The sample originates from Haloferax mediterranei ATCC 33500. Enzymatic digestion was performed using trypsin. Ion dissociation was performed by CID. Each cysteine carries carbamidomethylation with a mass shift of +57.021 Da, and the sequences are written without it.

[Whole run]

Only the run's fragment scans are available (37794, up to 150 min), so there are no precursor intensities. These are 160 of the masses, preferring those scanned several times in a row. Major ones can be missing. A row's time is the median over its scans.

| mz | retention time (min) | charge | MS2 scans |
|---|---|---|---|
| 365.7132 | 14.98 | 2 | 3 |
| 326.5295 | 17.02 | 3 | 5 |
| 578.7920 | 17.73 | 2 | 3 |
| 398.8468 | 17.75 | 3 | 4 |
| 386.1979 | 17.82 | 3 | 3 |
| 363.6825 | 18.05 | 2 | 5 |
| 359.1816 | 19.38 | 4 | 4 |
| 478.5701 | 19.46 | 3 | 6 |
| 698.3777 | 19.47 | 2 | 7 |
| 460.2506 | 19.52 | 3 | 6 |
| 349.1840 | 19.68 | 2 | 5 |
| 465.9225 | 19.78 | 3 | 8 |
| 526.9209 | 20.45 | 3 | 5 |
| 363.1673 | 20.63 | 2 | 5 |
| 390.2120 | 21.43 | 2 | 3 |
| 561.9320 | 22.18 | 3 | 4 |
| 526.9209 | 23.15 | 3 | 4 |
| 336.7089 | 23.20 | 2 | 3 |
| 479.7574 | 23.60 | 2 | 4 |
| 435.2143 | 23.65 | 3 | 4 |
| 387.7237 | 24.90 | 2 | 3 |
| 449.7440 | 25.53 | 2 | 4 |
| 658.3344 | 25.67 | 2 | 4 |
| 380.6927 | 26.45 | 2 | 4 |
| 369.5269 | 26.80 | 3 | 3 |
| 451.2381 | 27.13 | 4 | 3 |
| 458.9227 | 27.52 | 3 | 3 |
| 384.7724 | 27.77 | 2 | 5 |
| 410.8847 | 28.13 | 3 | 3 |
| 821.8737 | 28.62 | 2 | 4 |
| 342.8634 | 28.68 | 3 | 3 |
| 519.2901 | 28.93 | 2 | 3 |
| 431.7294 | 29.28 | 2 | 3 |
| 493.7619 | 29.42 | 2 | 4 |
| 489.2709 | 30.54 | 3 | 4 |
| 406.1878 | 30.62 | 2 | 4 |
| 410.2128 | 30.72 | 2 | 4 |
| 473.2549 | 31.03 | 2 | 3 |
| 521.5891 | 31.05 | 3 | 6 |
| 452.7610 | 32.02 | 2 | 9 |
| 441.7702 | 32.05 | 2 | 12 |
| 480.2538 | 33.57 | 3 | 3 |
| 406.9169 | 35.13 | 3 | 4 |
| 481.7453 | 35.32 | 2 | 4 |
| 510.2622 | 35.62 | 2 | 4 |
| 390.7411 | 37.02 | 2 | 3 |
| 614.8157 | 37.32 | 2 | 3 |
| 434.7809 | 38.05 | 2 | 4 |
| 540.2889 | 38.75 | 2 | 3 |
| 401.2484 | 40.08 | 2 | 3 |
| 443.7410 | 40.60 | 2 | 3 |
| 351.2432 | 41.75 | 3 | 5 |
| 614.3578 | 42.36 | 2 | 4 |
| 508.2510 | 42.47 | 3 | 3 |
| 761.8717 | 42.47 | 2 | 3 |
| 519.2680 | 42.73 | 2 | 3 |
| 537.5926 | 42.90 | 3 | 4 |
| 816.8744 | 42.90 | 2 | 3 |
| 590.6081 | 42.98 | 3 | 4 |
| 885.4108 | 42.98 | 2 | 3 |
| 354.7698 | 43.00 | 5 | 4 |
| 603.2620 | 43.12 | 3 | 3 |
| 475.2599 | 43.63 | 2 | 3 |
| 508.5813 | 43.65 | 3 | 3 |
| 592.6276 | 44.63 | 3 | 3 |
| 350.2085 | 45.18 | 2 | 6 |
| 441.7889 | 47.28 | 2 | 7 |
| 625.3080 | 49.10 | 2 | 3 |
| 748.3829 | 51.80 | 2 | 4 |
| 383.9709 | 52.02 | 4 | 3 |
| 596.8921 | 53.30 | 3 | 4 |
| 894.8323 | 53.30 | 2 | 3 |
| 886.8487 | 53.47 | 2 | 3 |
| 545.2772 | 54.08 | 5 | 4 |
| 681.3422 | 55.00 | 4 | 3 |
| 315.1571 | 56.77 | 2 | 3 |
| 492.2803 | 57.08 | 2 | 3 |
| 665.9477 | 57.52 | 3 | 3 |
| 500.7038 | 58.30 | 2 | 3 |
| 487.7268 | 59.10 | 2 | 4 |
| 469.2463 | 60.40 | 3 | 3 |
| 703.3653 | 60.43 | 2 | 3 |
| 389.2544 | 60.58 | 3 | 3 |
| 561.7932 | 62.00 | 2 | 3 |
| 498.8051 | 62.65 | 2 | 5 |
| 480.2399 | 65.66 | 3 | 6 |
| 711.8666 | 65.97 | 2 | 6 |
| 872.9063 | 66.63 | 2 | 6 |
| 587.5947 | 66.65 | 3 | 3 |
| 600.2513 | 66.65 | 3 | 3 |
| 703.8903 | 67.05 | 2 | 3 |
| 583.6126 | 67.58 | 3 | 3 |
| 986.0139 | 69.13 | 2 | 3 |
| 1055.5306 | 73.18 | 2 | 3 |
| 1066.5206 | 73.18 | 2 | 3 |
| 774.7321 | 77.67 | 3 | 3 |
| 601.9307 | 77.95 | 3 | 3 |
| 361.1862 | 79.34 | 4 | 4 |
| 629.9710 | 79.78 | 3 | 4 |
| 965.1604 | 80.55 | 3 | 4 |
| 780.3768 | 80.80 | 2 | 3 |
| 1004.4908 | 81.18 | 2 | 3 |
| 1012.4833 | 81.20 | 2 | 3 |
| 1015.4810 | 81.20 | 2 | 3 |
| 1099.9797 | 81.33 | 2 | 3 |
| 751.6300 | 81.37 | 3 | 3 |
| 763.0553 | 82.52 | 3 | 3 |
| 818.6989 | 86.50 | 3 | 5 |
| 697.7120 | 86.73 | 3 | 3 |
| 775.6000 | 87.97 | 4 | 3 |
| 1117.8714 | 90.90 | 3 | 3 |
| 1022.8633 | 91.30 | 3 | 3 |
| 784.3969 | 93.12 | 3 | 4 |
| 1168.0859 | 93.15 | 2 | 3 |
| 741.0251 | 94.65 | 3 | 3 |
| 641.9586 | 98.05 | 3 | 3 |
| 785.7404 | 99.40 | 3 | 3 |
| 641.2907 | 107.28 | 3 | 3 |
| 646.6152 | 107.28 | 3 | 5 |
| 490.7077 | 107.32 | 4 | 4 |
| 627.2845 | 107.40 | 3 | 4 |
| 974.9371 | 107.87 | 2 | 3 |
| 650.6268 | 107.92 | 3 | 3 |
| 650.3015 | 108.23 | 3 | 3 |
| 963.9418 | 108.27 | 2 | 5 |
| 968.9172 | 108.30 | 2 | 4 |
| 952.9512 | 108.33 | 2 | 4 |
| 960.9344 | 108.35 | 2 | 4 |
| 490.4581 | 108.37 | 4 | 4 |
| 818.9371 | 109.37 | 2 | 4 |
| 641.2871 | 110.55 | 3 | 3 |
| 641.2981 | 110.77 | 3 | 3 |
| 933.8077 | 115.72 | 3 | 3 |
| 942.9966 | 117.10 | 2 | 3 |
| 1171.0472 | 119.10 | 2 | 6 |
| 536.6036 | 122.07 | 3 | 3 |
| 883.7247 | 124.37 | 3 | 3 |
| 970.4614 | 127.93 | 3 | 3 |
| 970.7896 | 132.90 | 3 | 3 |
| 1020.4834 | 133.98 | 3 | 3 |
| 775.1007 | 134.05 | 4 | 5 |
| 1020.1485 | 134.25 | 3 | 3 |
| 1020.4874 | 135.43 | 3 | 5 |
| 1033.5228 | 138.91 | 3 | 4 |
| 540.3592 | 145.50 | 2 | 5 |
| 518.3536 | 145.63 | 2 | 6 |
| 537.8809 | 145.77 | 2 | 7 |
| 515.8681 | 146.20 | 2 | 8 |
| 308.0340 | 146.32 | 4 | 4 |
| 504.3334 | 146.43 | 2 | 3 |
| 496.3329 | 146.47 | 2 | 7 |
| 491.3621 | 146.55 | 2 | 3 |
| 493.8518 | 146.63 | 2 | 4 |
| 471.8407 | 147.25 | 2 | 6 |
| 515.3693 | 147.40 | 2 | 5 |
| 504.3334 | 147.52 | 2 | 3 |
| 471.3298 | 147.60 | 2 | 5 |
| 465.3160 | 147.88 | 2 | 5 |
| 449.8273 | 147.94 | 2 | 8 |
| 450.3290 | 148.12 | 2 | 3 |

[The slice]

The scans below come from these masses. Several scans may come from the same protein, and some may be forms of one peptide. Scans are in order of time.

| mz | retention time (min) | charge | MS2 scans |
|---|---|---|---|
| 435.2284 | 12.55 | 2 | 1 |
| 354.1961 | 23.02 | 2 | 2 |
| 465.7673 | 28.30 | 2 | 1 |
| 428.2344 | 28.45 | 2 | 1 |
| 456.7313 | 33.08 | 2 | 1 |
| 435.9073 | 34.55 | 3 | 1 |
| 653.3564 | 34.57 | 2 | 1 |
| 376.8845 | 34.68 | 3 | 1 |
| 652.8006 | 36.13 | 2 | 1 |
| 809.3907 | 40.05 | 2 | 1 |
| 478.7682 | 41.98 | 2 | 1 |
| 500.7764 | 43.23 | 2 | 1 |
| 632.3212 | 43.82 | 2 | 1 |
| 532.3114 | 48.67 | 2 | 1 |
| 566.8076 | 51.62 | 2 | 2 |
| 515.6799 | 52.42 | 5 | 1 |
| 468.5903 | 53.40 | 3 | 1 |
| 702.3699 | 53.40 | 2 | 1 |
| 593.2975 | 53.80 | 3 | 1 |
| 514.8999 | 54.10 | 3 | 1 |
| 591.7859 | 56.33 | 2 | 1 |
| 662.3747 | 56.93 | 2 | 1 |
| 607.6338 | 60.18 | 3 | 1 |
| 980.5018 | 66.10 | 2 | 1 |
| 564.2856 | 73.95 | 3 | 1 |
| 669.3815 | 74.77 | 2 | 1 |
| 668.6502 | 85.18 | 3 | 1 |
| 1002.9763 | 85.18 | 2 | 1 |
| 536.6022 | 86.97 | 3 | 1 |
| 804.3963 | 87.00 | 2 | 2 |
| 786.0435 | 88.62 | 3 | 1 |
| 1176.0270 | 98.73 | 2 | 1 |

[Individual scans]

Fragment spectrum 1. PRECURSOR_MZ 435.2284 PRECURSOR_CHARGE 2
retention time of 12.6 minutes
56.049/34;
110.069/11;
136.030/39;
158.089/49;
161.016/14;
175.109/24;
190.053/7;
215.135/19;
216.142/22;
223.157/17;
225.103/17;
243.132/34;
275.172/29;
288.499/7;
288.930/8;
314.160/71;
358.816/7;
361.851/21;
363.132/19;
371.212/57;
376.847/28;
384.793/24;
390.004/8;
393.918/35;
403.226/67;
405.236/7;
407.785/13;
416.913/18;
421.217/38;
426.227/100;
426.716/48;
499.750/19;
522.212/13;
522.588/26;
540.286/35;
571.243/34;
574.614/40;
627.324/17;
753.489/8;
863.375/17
Peak identities: none
Hits: no peptide assigned

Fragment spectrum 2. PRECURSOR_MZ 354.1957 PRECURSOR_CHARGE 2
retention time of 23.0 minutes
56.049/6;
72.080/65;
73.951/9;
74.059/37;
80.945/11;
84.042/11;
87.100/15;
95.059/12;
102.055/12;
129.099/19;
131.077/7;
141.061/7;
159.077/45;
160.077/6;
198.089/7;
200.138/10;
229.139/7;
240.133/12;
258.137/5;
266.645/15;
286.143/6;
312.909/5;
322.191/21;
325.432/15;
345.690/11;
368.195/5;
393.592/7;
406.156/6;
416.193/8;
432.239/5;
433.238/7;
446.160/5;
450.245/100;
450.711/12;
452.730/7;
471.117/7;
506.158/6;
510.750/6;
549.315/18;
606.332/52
Peak identities: 606.332 is y6; 159.077 is b2; 74.059 is a1; 322.191 is y2; 549.315 is y5; 266.645 is y5-NH3++; 198.089 is b3-H2O; 368.195 is b5-H2O
Hits:
- TGGGLFR | good, 90%
Source protein: Uncharacterized protein (BM92_18930, M0JBF6)

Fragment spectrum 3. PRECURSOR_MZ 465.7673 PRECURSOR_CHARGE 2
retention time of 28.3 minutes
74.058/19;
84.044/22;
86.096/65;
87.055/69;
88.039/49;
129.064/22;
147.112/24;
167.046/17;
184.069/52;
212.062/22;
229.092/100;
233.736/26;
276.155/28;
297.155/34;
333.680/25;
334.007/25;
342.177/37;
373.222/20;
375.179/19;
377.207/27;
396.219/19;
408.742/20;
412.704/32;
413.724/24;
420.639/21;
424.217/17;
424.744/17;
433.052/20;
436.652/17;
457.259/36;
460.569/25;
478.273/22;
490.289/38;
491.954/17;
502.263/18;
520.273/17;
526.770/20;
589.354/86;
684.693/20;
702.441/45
Peak identities: 229.092 is b2; 589.354 is y5; 87.055 is a1; 86.096 is imm(L/I); 702.441 is y6; 490.289 is y4; 342.177 is b3; 457.259 is precursor-NH3++; 276.155 is y2; 377.207 is y3; 147.112 is y1; 84.044 is imm(E-H2O); 408.742 is y7++; 424.217 is b4-NH3
Hits:
- NNIVITEK | firm, 99%
Source protein: Aldehyde dehydrogenase (putA, I3R3V2)

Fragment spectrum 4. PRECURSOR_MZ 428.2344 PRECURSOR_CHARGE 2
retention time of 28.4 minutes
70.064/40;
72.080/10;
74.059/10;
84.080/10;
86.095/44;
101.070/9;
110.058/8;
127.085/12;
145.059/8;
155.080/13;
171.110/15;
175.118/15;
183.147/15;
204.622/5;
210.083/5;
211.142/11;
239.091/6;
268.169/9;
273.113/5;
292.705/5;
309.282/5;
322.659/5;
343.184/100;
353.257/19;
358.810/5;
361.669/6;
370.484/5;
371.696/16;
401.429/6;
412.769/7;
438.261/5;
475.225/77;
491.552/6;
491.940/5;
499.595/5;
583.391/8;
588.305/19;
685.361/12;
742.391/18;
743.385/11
Peak identities: 343.184 is y7++; 475.225 is y5; 86.095 is imm(L/I); 70.064 is imm(P); 588.305 is y6; 742.391 is y8; 371.696 is y8++; 171.110 is b2; 175.118 is y1; 183.147 is int PI-CO; 155.080 is int GP; 685.361 is y7; 127.085 is int GP-CO; 211.142 is int PI; 268.169 is b3
Hits:
- IGPIGGADR | good, 90%
Source protein: Endoglucanase (celM, I3R887)

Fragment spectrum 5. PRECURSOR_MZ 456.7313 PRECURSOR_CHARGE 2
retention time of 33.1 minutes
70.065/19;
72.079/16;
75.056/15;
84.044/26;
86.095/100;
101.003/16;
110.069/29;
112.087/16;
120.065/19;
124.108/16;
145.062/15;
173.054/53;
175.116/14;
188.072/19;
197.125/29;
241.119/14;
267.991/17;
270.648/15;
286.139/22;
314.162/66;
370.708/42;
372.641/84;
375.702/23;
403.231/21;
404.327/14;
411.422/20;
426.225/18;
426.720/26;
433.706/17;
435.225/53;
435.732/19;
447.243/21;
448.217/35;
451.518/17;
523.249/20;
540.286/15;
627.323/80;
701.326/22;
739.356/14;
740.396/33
Peak identities: 86.095 is imm(L/I); 627.323 is y5; 314.162 is y5++; 173.054 is b1; 370.708 is y6++; 448.217 is precursor-NH3++; 740.396 is y6; 110.069 is imm(H); 84.044 is imm(E-H2O); 286.139 is b2; 403.231 is y3; 112.087 is imm(R-NH3); 145.062 is a1; 540.286 is y4; 270.648 is y4++; 175.116 is y1
Hits:
- [Carbamyl]-ELSHIDR | good, 90%
Source protein: Aldehyde dehydrogenase (putA, I3R3V2)

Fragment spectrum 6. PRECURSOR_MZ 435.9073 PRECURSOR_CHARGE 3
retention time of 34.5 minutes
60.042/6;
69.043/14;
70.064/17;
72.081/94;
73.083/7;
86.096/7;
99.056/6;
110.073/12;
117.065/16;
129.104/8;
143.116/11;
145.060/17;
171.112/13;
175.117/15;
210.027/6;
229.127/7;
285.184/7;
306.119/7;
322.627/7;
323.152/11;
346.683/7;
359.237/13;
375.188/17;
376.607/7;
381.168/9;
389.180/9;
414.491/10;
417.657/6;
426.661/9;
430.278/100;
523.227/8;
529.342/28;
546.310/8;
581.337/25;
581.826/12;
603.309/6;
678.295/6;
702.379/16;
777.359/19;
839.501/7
Peak identities: 430.278 is y4; 72.081 is imm(V); 529.342 is y5; 581.337 is y11++; 777.359 is b8; 145.060 is b2; 70.064 is imm(P); 117.065 is a2; 175.117 is y1; 171.112 is int VA; 359.237 is y3; 110.073 is imm(H); 143.116 is int VA-CO; 389.180 is b8++; 73.083 is imm(V) M+1; 86.096 is imm(L/I); 229.127 is y2-NH3; 839.501 is y8; 678.295 is b7
Hits:
- GSANHPNVVALAR | firm, 99%
Source protein: Endoglucanase (celM, I3R887)

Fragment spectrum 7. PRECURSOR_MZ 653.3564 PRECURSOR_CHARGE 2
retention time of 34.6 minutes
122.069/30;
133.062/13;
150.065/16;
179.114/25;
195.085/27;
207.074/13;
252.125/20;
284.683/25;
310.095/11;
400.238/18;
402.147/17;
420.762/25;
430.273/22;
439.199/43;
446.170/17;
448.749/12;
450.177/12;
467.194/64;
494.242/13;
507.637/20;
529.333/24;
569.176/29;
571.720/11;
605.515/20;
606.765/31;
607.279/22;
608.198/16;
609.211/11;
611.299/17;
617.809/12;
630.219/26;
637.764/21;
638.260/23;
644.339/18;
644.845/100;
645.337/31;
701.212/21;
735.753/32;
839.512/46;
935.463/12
Peak identities: 644.845 is precursor-NH3++; 467.194 is b5; 839.512 is y8; 430.273 is y4; 644.339 is precursor-H2O++; 450.177 is b5-NH3
Hits:
- GSANHPNVVALAR | tentative, 60%
Source protein: Endoglucanase (celM, I3R887), if the peptide is right

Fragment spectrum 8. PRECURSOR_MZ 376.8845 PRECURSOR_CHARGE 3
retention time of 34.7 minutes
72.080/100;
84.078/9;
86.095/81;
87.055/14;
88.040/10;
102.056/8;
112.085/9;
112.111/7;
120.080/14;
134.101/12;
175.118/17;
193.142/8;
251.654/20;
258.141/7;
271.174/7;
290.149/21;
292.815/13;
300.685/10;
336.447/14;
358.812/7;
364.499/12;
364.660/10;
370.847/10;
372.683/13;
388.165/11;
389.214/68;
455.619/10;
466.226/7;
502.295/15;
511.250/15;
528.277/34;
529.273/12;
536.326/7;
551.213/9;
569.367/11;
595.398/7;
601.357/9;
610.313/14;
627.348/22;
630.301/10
Peak identities: 72.080 is imm(V); 86.095 is imm(L/I); 389.214 is y3; 528.277 is b5; 627.348 is b6; 290.149 is y2; 251.654 is y4++; 175.118 is y1; 502.295 is y4; 511.250 is b5-NH3; 87.055 is imm(N); 610.313 is b6-NH3; 88.040 is imm(D); 601.357 is y5; 112.085 is imm(R-NH3); 102.056 is imm(E); 258.141 is b2
Hits:
- KEGVNVLVDR | firm, 99%
Source protein: Aldehyde dehydrogenase (putA, I3R3V2)

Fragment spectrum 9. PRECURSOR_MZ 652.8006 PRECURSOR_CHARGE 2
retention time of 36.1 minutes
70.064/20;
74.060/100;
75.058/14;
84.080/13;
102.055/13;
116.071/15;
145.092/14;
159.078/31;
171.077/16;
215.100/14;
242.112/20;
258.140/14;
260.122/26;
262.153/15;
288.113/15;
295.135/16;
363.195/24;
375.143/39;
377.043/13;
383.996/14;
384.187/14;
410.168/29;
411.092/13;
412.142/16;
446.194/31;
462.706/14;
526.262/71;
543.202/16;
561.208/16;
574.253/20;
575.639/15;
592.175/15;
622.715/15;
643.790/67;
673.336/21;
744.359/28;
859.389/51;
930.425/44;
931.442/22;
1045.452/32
Peak identities: 74.060 is a1; 526.262 is y4; 643.790 is precursor-H2O++; 859.389 is y7; 930.425 is y8; 375.143 is b4; 1045.452 is y9; 159.078 is b2; 446.194 is b5; 744.359 is y6; 260.122 is b3; 363.195 is y3; 673.336 is y5; 242.112 is b3-H2O; 543.202 is b6-H2O; 561.208 is b6; 262.153 is y2
Hits:
- TGTDADAFYTSR | good, 90%
Source protein: Endoglucanase (celM, I3R887)

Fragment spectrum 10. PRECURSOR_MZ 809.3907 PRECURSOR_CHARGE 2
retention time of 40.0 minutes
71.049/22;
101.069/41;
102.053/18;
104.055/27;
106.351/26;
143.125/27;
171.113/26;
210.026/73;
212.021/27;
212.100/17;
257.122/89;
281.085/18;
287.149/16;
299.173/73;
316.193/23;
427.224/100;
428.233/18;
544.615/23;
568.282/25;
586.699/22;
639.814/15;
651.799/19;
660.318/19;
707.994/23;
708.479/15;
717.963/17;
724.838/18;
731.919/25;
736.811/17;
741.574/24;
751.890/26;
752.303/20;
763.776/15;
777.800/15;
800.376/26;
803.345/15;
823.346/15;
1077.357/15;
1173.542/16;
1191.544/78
Peak identities: 427.224 is b4; 1191.544 is y12; 299.173 is b3; 101.069 is imm(Q); 104.055 is imm(M); 800.376 is precursor-H2O++; 171.113 is b2; 752.303 is y7; 660.318 is y13++; 651.799 is y13-NH3++; 102.053 is imm(E); 1173.542 is y12-H2O; 823.346 is y8
Hits:
- VAQQPGTLAACEMGGK | good, 90%
Source protein: Aldehyde dehydrogenase (putA, I3R3V2)

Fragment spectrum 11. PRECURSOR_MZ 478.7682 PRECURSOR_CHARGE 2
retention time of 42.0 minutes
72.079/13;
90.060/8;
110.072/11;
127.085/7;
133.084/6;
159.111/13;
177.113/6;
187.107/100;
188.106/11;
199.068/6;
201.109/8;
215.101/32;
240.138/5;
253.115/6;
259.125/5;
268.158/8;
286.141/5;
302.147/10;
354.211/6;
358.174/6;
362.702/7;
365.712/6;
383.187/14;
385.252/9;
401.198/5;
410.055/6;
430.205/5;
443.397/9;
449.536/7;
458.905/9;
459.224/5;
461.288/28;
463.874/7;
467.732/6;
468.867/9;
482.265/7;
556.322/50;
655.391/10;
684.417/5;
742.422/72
Peak identities: 187.107 is a2; 742.422 is y7; 556.322 is y5; 215.101 is b2; 383.187 is b4-H2O; 72.079 is imm(V); 655.391 is y6; 385.252 is y3; 482.265 is y4-NH3; 362.702 is y7-H2O++; 358.174 is int SVGN; 401.198 is b4
Hits:
- DVSVGNPLR | good, 90%
Source protein: Aldehyde dehydrogenase (putA, I3R3V2)

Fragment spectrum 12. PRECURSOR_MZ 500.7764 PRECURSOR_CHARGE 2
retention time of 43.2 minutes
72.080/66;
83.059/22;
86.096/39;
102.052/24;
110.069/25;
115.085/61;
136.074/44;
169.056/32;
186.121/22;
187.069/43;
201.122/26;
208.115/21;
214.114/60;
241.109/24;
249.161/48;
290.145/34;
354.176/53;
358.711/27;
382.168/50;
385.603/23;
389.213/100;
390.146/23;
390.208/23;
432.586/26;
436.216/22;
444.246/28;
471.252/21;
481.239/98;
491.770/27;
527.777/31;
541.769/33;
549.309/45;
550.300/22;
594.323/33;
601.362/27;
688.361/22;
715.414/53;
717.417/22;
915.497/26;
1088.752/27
Compared with scan 8, this peptide measures about 128.09 Da lighter. The peaks in common include scan 8's y2, y3 and y5.
Peak identities: 389.213 is y3; 481.239 is b5-H2O; 72.080 is imm(V); 715.414 is y6; 382.168 is b4-H2O; 187.069 is b2; 86.096 is imm(L/I); 290.145 is y2; 594.323 is b6-H2O; 491.770 is precursor-H2O++; 601.362 is y5
Hits:
- EGVNVLVDR | firm, 99%
Source protein: Aldehyde dehydrogenase (putA, I3R3V2)

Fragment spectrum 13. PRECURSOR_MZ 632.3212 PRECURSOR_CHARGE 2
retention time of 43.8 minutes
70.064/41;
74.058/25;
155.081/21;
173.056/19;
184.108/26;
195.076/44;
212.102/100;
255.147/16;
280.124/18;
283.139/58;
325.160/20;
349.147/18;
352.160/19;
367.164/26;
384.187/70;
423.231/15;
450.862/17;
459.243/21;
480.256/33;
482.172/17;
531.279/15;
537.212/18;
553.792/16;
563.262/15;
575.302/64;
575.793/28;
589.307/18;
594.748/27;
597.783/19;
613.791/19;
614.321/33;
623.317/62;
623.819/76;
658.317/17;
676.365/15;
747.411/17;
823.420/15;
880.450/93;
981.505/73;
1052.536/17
Peak identities: 212.102 is b2; 880.450 is y8; 623.819 is precursor-H2O++ M+1; 981.505 is y9; 384.187 is b4; 575.302 is y11++; 623.317 is precursor-H2O++; 283.139 is b3; 195.076 is b2-NH3; 70.064 is imm(P); 480.256 is y4; 367.164 is b4-NH3; 184.108 is a2; 1052.536 is y10; 255.147 is a3; 423.231 is y3
Hits:
- NPATGETLGTFR | firm, 99%
Source protein: Aldehyde dehydrogenase (putA, I3R3V2)

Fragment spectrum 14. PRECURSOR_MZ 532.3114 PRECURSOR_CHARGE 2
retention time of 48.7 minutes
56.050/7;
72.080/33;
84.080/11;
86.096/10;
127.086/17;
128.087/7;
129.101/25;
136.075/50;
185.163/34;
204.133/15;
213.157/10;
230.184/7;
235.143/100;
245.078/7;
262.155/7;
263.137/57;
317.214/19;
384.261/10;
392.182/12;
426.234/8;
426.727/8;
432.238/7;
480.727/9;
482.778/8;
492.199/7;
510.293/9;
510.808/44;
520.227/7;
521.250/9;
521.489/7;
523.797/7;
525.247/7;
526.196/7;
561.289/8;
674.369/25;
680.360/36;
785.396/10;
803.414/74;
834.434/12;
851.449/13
Peak identities: 136.075 is imm(Y); 680.360 is y6; 185.163 is a2; 72.080 is imm(V); 129.101 is y1-H2O; 851.449 is y7; 834.434 is y7-NH3; 84.080 is imm(K-NH3); 86.096 is imm(L/I); 384.261 is b3; 213.157 is b2; 482.778 is y8++; 426.234 is y7++; 523.797 is precursor-NH3++
Hits:
- VLK[Carbamyl]YADLAK | speculative, 35%
Source protein: Aldehyde dehydrogenase (putA, I3R3V2), if the peptide is right

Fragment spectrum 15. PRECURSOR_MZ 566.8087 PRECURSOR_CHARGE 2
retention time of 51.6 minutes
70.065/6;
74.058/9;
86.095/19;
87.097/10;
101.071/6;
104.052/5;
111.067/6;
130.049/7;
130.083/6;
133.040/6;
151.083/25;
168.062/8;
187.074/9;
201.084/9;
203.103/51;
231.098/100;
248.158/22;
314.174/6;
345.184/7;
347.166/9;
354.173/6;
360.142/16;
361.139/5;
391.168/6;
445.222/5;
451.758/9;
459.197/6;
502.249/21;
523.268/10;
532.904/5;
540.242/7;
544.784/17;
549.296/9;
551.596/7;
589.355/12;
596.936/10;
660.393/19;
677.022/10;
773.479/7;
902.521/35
Peak identities: 231.098 is b2; 203.103 is a2; 902.521 is y8; 248.158 is y2; 86.095 is imm(L/I); 660.393 is y6; 360.142 is b3; 589.355 is y5; 451.758 is y8++; 773.479 is y7; 314.174 is int ELA
Hits:
- TEELAEIVTK | firm, 99%
Source protein: Aldehyde dehydrogenase (putA, I3R3V2)

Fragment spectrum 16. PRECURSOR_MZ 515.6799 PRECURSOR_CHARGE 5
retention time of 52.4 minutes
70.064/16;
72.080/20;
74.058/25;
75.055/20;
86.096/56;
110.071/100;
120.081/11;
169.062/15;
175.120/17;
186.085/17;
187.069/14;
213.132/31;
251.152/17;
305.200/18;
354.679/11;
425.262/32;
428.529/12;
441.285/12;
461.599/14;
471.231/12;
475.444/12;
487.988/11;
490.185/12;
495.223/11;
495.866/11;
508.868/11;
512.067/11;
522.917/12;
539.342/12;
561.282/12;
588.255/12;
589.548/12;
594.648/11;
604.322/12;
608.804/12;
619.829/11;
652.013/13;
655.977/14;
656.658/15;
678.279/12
Peak identities: 110.071 is imm(H); 86.096 is imm(L/I); 425.262 is y3; 213.132 is y3++; 74.058 is imm(T); 72.080 is imm(V); 305.200 is y5++; 186.085 is b2; 175.120 is y1; 251.152 is int IH; 169.062 is b2-NH3; 655.977 is b20+++; 522.917 is b16+++; 604.322 is b6-H2O; 512.067 is precursor-H2O^5
Hits:
- GQHVTVHADGGDVHGVIGQTAIHLR | tentative, 60%
Source protein: Endoglucanase (celM, I3R887), if the peptide is right

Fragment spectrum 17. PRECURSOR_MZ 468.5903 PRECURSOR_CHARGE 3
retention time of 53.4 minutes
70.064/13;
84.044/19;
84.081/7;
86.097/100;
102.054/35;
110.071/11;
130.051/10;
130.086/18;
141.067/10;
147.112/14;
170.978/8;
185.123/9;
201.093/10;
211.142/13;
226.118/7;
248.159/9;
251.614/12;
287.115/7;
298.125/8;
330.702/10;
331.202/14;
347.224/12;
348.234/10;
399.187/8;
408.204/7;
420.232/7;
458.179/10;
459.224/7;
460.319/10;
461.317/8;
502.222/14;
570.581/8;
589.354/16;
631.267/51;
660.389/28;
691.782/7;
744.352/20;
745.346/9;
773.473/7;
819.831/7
Against scan 15, the neutral mass is about 271.15 Da heavier. The peaks in common include that scan's y2, y5, y6 and y7.
Peak identities: 86.097 is imm(L/I); 631.267 is b5; 102.054 is imm(E); 660.389 is y6; 744.352 is b6; 84.044 is imm(E-H2O); 130.086 is y1-NH3; 589.354 is y5; 502.222 is b4; 147.112 is y1; 347.224 is y3; 251.614 is b4++; 330.702 is y6++; 460.319 is y4; 248.159 is y2; 399.187 is b7-H2O++; 84.081 is imm(K-NH3); 773.473 is y7; 408.204 is b7++
Hits:
- DRTEELAEIVTK | good, 90%
Source protein: Aldehyde dehydrogenase (putA, I3R3V2)

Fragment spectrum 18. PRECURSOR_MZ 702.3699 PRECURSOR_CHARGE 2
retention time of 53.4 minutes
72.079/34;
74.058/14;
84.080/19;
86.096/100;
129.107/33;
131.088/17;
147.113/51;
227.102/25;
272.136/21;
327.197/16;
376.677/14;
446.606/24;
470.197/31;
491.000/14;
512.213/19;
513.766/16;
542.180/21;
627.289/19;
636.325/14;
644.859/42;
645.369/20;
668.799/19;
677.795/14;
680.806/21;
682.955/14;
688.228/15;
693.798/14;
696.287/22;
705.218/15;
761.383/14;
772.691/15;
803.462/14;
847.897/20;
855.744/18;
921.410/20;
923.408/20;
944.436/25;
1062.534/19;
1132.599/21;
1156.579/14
Peak identities: 86.096 is imm(L/I); 147.113 is y1; 644.859 is y11++; 72.079 is imm(V); 944.436 is b8; 1132.599 is y10; 272.136 is b2; 84.080 is imm(K-NH3); 1156.579 is b10
Hits:
- DRTEELAEIVTK | good, 90%
Source protein: Aldehyde dehydrogenase (putA, I3R3V2)

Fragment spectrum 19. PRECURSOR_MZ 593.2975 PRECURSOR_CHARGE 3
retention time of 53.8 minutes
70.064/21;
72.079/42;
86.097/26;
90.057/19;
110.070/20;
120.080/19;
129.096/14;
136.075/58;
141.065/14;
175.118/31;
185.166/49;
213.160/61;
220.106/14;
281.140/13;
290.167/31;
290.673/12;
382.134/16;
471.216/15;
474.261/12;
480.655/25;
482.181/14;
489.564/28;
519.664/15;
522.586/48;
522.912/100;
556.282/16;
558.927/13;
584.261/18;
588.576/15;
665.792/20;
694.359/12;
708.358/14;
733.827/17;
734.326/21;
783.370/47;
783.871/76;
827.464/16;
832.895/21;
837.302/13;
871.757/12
Peak identities: 783.871 is y12++ M+1; 213.160 is b2; 136.075 is imm(Y); 185.166 is a2; 783.370 is y12++; 72.079 is imm(V); 175.118 is y1; 290.167 is y4++; 86.097 is imm(L/I); 734.326 is y11++ M+1; 832.895 is y13++; 110.070 is imm(H); 120.080 is imm(F); 733.827 is y11++; 382.134 is int HED; 708.358 is y5
Hits:
- LVVHEDVYDEFKER | good, 90%
Source protein: Aldehyde dehydrogenase (putA, I3R3V2)

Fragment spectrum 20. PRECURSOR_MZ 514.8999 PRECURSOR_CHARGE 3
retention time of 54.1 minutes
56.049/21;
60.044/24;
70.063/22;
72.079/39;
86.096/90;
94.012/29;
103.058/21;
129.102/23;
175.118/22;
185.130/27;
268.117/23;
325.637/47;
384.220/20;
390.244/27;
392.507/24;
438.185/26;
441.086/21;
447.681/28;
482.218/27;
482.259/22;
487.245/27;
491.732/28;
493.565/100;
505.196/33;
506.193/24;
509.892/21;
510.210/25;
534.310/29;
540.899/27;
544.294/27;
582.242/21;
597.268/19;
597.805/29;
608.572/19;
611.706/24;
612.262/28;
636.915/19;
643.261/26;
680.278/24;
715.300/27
Peak identities: none
Hits: unidentified

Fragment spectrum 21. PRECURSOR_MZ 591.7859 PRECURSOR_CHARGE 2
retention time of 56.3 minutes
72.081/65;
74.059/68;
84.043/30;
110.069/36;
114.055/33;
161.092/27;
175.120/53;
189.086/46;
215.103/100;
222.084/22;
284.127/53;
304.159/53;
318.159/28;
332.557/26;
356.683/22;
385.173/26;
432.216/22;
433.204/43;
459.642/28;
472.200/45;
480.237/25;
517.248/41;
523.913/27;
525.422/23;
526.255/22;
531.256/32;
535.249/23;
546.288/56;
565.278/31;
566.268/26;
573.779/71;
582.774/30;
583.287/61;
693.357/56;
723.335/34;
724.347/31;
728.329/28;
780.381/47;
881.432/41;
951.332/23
Peak identities: 215.103 is b2; 74.059 is imm(T); 693.357 is y5; 546.288 is y4; 175.120 is y1; 304.159 is y2; 284.127 is b3-H2O; 780.381 is y6; 189.086 is int TS; 472.200 is b5-H2O; 433.204 is y3; 881.432 is y7; 114.055 is b1; 84.043 is imm(E-H2O); 582.774 is precursor-H2O++; 161.092 is int TS-CO; 385.173 is b4-H2O; 432.216 is y7-H2O++; 526.255 is y9-H2O++
Hits:
- [Acetyl]-ATSTSFLEER | firm, 99%
Source protein: DUF3054 domain-containing protein (HFX_2870, I3R8I0)

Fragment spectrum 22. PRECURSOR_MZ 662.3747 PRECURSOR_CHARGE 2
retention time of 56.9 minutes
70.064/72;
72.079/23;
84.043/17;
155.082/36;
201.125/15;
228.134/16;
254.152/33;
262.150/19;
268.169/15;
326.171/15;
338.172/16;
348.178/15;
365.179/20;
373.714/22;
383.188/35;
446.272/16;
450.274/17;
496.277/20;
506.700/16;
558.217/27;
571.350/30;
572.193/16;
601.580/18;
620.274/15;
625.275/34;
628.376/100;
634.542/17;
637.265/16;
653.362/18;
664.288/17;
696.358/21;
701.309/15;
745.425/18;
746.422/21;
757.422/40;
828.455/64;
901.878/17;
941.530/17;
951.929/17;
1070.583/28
Peak identities: 628.376 is y6; 70.064 is imm(P); 828.455 is y8; 757.422 is y7; 155.082 is b2; 383.188 is b4; 254.152 is b3; 571.350 is y5; 1070.583 is y10; 72.079 is imm(V); 696.358 is b7; 365.179 is b4-H2O; 496.277 is b5; 262.150 is y2; 653.362 is precursor-H2O++; 84.043 is imm(E-H2O); 941.530 is y9; 201.125 is int IS; 326.171 is int PVE
Hits:
- GPVELAEGPVISR | good, 90%
Source protein: Endoglucanase (celM, I3R887)

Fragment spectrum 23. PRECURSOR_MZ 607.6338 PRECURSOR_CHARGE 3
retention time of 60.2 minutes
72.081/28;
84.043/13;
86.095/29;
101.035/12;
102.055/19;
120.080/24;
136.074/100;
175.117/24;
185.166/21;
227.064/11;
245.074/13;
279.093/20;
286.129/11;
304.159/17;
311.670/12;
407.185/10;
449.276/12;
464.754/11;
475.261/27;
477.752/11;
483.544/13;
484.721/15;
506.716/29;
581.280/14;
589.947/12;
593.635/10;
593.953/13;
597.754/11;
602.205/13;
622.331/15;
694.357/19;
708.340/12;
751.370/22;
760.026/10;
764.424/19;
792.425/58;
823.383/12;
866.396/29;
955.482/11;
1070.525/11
Against scan 19, this peptide measures about 43.01 Da heavier. Recurring here: that scan's y1. Moved by the same mass, divided by the ion's charge: scan 19's y4++ to 311.670, y5 to 751.370.
Peak identities: 136.074 is imm(Y); 792.425 is b7; 86.095 is imm(L/I); 866.396 is y6; 506.716 is y7-NH3++; 72.081 is imm(V); 475.261 is y3; 120.080 is imm(F); 175.117 is y1; 751.370 is y5; 185.166 is a2; 102.055 is imm(E); 764.424 is a7; 304.159 is y2; 622.331 is y4; 245.074 is int ED; 84.043 is imm(E-H2O); 311.670 is y4++; 1070.525 is b9; 955.482 is b8; 227.064 is int ED-H2O
Hits:
- LVVHEDVYDEFK[Carbamyl]ER | good, 90%
Source protein: Aldehyde dehydrogenase (putA, I3R3V2)

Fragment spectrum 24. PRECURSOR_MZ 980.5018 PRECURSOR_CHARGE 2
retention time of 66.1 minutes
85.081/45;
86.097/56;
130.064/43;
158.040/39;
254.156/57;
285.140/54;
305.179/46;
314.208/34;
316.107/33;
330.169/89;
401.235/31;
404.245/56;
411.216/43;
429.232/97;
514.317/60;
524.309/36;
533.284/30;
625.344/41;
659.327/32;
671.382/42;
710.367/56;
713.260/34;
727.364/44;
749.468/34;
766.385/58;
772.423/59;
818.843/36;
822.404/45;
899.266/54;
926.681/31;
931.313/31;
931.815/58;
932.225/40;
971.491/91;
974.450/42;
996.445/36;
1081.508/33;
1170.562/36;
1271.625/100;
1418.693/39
Peak identities: 1271.625 is y13; 429.232 is b4; 971.491 is precursor-H2O++; 330.169 is b3; 772.423 is b7-H2O; 766.385 is y15++; 404.245 is y4; 86.097 is imm(L/I); 305.179 is y3; 727.364 is y7; 411.216 is b4-H2O; 671.382 is b6-H2O; 1418.693 is y14; 1170.562 is y12; 524.309 is b5-H2O; 401.235 is a4; 533.284 is y5
Hits:
- IDTVLFTGSAEVGHEVASK | firm, 99%
Source protein: Aldehyde dehydrogenase (putA, I3R3V2)

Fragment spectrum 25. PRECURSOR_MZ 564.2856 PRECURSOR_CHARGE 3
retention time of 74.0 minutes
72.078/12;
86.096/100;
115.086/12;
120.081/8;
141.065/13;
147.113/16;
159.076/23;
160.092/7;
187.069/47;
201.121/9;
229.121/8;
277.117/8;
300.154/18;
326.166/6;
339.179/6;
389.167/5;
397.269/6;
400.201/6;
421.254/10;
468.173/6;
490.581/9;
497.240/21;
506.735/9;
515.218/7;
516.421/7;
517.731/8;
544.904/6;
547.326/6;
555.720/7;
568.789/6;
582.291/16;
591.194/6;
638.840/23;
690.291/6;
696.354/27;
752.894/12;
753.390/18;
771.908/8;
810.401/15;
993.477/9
Peak identities: 86.096 is imm(L/I); 187.069 is b2; 696.354 is y13++; 159.076 is a2; 638.840 is y12++; 497.240 is y9++; 753.390 is y14++ M+1; 300.154 is b3; 147.113 is y1; 582.291 is y11++; 810.401 is y15++; 72.078 is imm(V); 752.894 is y14++; 421.254 is int IAVH; 993.477 is y9; 120.081 is imm(F)
Hits:
- ADLDIAVHSAVMSSFK | good, 90%
Source protein: Aldehyde dehydrogenase (putA, I3R3V2)

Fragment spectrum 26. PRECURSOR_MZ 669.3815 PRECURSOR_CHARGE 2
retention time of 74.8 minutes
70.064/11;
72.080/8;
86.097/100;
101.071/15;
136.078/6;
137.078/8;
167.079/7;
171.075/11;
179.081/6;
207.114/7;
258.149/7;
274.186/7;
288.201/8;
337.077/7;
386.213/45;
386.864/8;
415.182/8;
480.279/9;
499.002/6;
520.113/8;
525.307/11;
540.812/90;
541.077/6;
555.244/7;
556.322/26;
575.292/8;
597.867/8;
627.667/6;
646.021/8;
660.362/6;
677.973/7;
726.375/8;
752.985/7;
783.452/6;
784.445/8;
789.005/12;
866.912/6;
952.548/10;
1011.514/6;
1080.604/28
Peak identities: 86.097 is imm(L/I); 540.812 is y10++; 386.213 is y3; 1080.604 is y10; 556.322 is y5; 525.307 is int PSLNI; 70.064 is imm(P); 952.548 is b10; 258.149 is b3; 783.452 is y7
Hits:
- SGIPSLNIGIPNR | good, 90%
Source protein: Endoglucanase (celM, I3R887)

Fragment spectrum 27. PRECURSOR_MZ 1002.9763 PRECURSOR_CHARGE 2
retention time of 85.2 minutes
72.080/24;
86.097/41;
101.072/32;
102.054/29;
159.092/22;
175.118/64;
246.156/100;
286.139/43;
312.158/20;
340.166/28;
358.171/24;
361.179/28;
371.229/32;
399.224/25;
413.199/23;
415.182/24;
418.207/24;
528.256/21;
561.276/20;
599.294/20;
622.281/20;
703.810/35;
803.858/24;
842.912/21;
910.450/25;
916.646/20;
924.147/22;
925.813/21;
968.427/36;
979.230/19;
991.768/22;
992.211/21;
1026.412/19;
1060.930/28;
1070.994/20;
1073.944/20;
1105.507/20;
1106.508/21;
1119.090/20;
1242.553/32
Peak identities: 246.156 is y2; 175.118 is y1; 286.139 is b3; 86.097 is imm(L/I); 371.229 is a4; 1242.553 is y11; 102.054 is imm(E); 361.179 is y3; 399.224 is b4; 72.080 is imm(V); 418.207 is y4; 159.092 is imm(W); 1106.508 is y10 M+1; 599.294 is b6; 1105.507 is y10
Hits:
- ADVIEAYHMVEWAAGDAR selected as M+1 | firm, 99%
Source protein: Aldehyde dehydrogenase (putA, I3R3V2)

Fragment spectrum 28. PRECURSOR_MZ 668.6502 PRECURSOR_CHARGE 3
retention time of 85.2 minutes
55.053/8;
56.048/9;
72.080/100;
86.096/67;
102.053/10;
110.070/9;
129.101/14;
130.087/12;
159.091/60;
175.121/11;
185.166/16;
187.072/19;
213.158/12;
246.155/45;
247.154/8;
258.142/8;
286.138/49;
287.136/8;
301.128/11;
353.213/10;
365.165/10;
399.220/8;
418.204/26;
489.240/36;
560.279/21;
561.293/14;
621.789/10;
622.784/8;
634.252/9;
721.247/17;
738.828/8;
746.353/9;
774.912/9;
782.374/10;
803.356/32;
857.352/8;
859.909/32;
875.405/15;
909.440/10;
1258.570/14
Peak identities: 72.080 is imm(V); 86.096 is imm(L/I); 159.091 is imm(W); 286.138 is b3; 246.155 is y2; 489.240 is y5; 803.356 is y14++; 859.909 is y15++; 418.204 is y4; 560.279 is y6; 187.072 is b2; 185.166 is int VI-CO; 875.405 is y8; 1258.570 is b11; 213.158 is int VI; 175.121 is y1; 301.128 is int YH; 621.789 is y11++; 365.165 is y7-NH3++; 909.440 is y16++; 110.070 is imm(H); 746.353 is y7; 738.828 is y13++; 258.142 is a3; 399.220 is b4
Hits:
- ADVIEAYHMVEWAAGDAR | firm, 99%
Source protein: Aldehyde dehydrogenase (putA, I3R3V2)

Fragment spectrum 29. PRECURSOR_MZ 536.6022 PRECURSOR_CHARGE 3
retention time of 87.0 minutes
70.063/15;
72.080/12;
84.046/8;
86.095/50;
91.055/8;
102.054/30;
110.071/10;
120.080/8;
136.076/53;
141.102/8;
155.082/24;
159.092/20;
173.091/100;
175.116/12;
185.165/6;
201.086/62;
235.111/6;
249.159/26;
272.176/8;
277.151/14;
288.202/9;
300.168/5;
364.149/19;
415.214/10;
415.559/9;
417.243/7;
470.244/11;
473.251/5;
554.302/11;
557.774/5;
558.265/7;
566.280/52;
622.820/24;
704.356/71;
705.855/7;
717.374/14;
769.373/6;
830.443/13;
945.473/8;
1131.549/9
Peak identities: 173.091 is a2; 704.356 is y10++; 201.086 is b2; 136.076 is imm(Y); 566.280 is y8++; 86.095 is imm(L/I); 102.054 is imm(E); 249.159 is int YL-CO; 622.820 is y9++; 159.092 is imm(W); 364.149 is b3; 717.374 is y5; 277.151 is int YL; 830.443 is y6; 175.116 is y1; 554.302 is y4; 110.071 is imm(H); 288.202 is y2; 1131.549 is y8; 945.473 is y7; 272.176 is int LW-CO; 417.243 is y3; 300.168 is int LW; 557.774 is y8-NH3++
Hits:
- AEYLWDIYHELR | firm, 99%
Source protein: Aldehyde dehydrogenase (putA, I3R3V2)

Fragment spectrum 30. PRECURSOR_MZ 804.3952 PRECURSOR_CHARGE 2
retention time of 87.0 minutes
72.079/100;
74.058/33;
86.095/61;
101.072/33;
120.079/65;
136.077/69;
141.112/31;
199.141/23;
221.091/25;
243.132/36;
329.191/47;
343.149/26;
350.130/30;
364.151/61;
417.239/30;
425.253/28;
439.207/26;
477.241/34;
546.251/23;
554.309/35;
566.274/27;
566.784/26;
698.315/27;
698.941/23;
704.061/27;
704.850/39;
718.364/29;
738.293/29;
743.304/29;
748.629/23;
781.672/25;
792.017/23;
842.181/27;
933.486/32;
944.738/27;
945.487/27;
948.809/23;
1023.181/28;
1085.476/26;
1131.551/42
The same neutral mass as scan 29, in a different charge state and at about the same time. The peaks in common include that scan's b3, y3, y4, y7, y8 and y8++.
Peak identities: 136.077 is imm(Y); 364.151 is b3; 86.095 is imm(L/I); 1131.551 is y8; 554.309 is y4; 477.241 is b4; 417.239 is y3; 566.274 is y8++; 945.487 is y7
Hits:
- AEYLWDIYHELR | good, 90%
Source protein: Aldehyde dehydrogenase (putA, I3R3V2)

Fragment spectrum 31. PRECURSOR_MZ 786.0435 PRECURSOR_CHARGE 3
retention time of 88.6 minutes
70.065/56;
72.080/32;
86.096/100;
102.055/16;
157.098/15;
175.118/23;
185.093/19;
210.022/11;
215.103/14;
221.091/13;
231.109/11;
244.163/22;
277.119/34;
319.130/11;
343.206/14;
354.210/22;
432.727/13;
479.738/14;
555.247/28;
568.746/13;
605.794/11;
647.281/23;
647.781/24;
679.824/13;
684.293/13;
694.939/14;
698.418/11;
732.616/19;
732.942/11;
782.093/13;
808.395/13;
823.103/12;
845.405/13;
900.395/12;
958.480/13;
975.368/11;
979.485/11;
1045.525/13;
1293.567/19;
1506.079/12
Peak identities: 86.096 is imm(L/I); 70.065 is imm(P); 277.119 is b2; 555.247 is y10++; 647.781 is y12++ M+1; 647.281 is y12++; 175.118 is y1; 1293.567 is y12; 102.055 is a1
Hits:
- EFLEDLLTTPSPSGYETDGQR selected as M+1 | speculative, 30%
Source protein: Endoglucanase (celM, I3R887), if the peptide is right

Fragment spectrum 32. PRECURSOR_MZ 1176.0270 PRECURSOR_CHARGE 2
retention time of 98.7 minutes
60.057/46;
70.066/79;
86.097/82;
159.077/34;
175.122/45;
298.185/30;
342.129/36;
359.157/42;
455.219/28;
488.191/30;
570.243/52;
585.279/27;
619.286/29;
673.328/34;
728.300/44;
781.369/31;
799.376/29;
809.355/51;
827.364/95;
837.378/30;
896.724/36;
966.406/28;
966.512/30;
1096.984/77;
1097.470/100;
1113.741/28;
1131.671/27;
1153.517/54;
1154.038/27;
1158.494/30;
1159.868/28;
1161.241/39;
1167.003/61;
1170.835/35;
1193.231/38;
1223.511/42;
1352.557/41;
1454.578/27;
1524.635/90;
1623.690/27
Peak identities: 827.364 is b8; 1524.635 is y13; 86.097 is imm(L/I); 70.066 is imm(P); 1096.984 is y19++; 1167.003 is precursor-H2O++; 809.355 is b8-H2O; 175.122 is y1; 728.300 is b7; 1223.511 is y10; 1352.557 is y11; 159.077 is b2; 837.378 is y6; 799.376 is a8; 619.286 is y4; 966.406 is y7; 1623.690 is y14
Hits:
- GTPEDIDVATEAADEAFEEWR | good, 90%
Source protein: Aldehyde dehydrogenase (putA, I3R3V2)

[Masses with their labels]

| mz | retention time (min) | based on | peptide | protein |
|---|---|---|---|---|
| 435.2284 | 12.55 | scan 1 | unassigned | - |
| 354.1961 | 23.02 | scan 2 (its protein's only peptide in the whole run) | TGGGLFR | Uncharacterized protein (M0JBF6) (rests on one peptide) |
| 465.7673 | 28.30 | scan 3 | NNIVITEK | putA |
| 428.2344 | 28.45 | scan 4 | IGPIGGADR | celM |
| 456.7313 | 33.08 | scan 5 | [Carbamyl]-ELSHIDR | putA |
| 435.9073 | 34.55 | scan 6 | GSANHPNVVALAR | celM |
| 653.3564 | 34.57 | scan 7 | GSANHPNVVALAR (uncertain) | celM, if the peptide is right |
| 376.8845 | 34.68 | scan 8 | KEGVNVLVDR | putA |
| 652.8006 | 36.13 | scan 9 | TGTDADAFYTSR | celM |
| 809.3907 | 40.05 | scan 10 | VAQQPGTLAACEMGGK | putA |
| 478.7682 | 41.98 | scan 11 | DVSVGNPLR | putA |
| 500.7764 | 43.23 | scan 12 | EGVNVLVDR | putA |
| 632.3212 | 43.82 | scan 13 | NPATGETLGTFR | putA |
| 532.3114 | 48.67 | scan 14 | VLK[Carbamyl]YADLAK (only a guess) | putA, if the peptide is right |
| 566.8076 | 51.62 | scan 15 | TEELAEIVTK | putA |
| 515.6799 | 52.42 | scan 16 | GQHVTVHADGGDVHGVIGQTAIHLR (uncertain) | celM, if the peptide is right |
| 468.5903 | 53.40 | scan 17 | DRTEELAEIVTK | putA |
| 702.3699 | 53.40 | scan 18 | DRTEELAEIVTK | putA |
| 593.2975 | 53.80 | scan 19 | LVVHEDVYDEFKER | putA |
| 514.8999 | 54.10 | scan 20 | unassigned | - |
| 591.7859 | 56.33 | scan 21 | [Acetyl]-ATSTSFLEER | DUF3054 domain-containing protein (I3R8I0) |
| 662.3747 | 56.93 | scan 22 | GPVELAEGPVISR | celM |
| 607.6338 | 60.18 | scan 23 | LVVHEDVYDEFK[Carbamyl]ER | putA |
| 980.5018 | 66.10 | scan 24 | IDTVLFTGSAEVGHEVASK | putA |
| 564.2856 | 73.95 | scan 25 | ADLDIAVHSAVMSSFK | putA |
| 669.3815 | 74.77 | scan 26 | SGIPSLNIGIPNR | celM |
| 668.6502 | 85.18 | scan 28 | ADVIEAYHMVEWAAGDAR | putA |
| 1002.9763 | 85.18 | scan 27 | ADVIEAYHMVEWAAGDAR selected as M+1 | putA |
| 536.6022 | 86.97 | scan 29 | AEYLWDIYHELR | putA |
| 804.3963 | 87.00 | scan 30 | AEYLWDIYHELR | putA |
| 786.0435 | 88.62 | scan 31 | EFLEDLLTTPSPSGYETDGQR selected as M+1 (only a guess) | celM, if the peptide is right |
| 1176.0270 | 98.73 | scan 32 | GTPEDIDVATEAADEAFEEWR | putA |

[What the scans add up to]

- Scans 3, 5, 8, 10, 11, 12, 13, 15, 17, 18, 19, 23, 24, 25, 27, 28, 29, 30 and 32: 15 peptides of Aldehyde dehydrogenase (putA, I3R3V2). These scans cover residues 27-38, 40-91, 102-119, 220-278, 290-303, 310-318 and 344-353 of its 507 residues. Scan 14 may belong here too.
- Scans 4, 6, 9, 22 and 26: 5 peptides of Endoglucanase (celM, I3R887). These scans cover residues 85-93, 248-273 and 292-316 of its 354 residues. Scans 7, 16 and 31 may belong here too.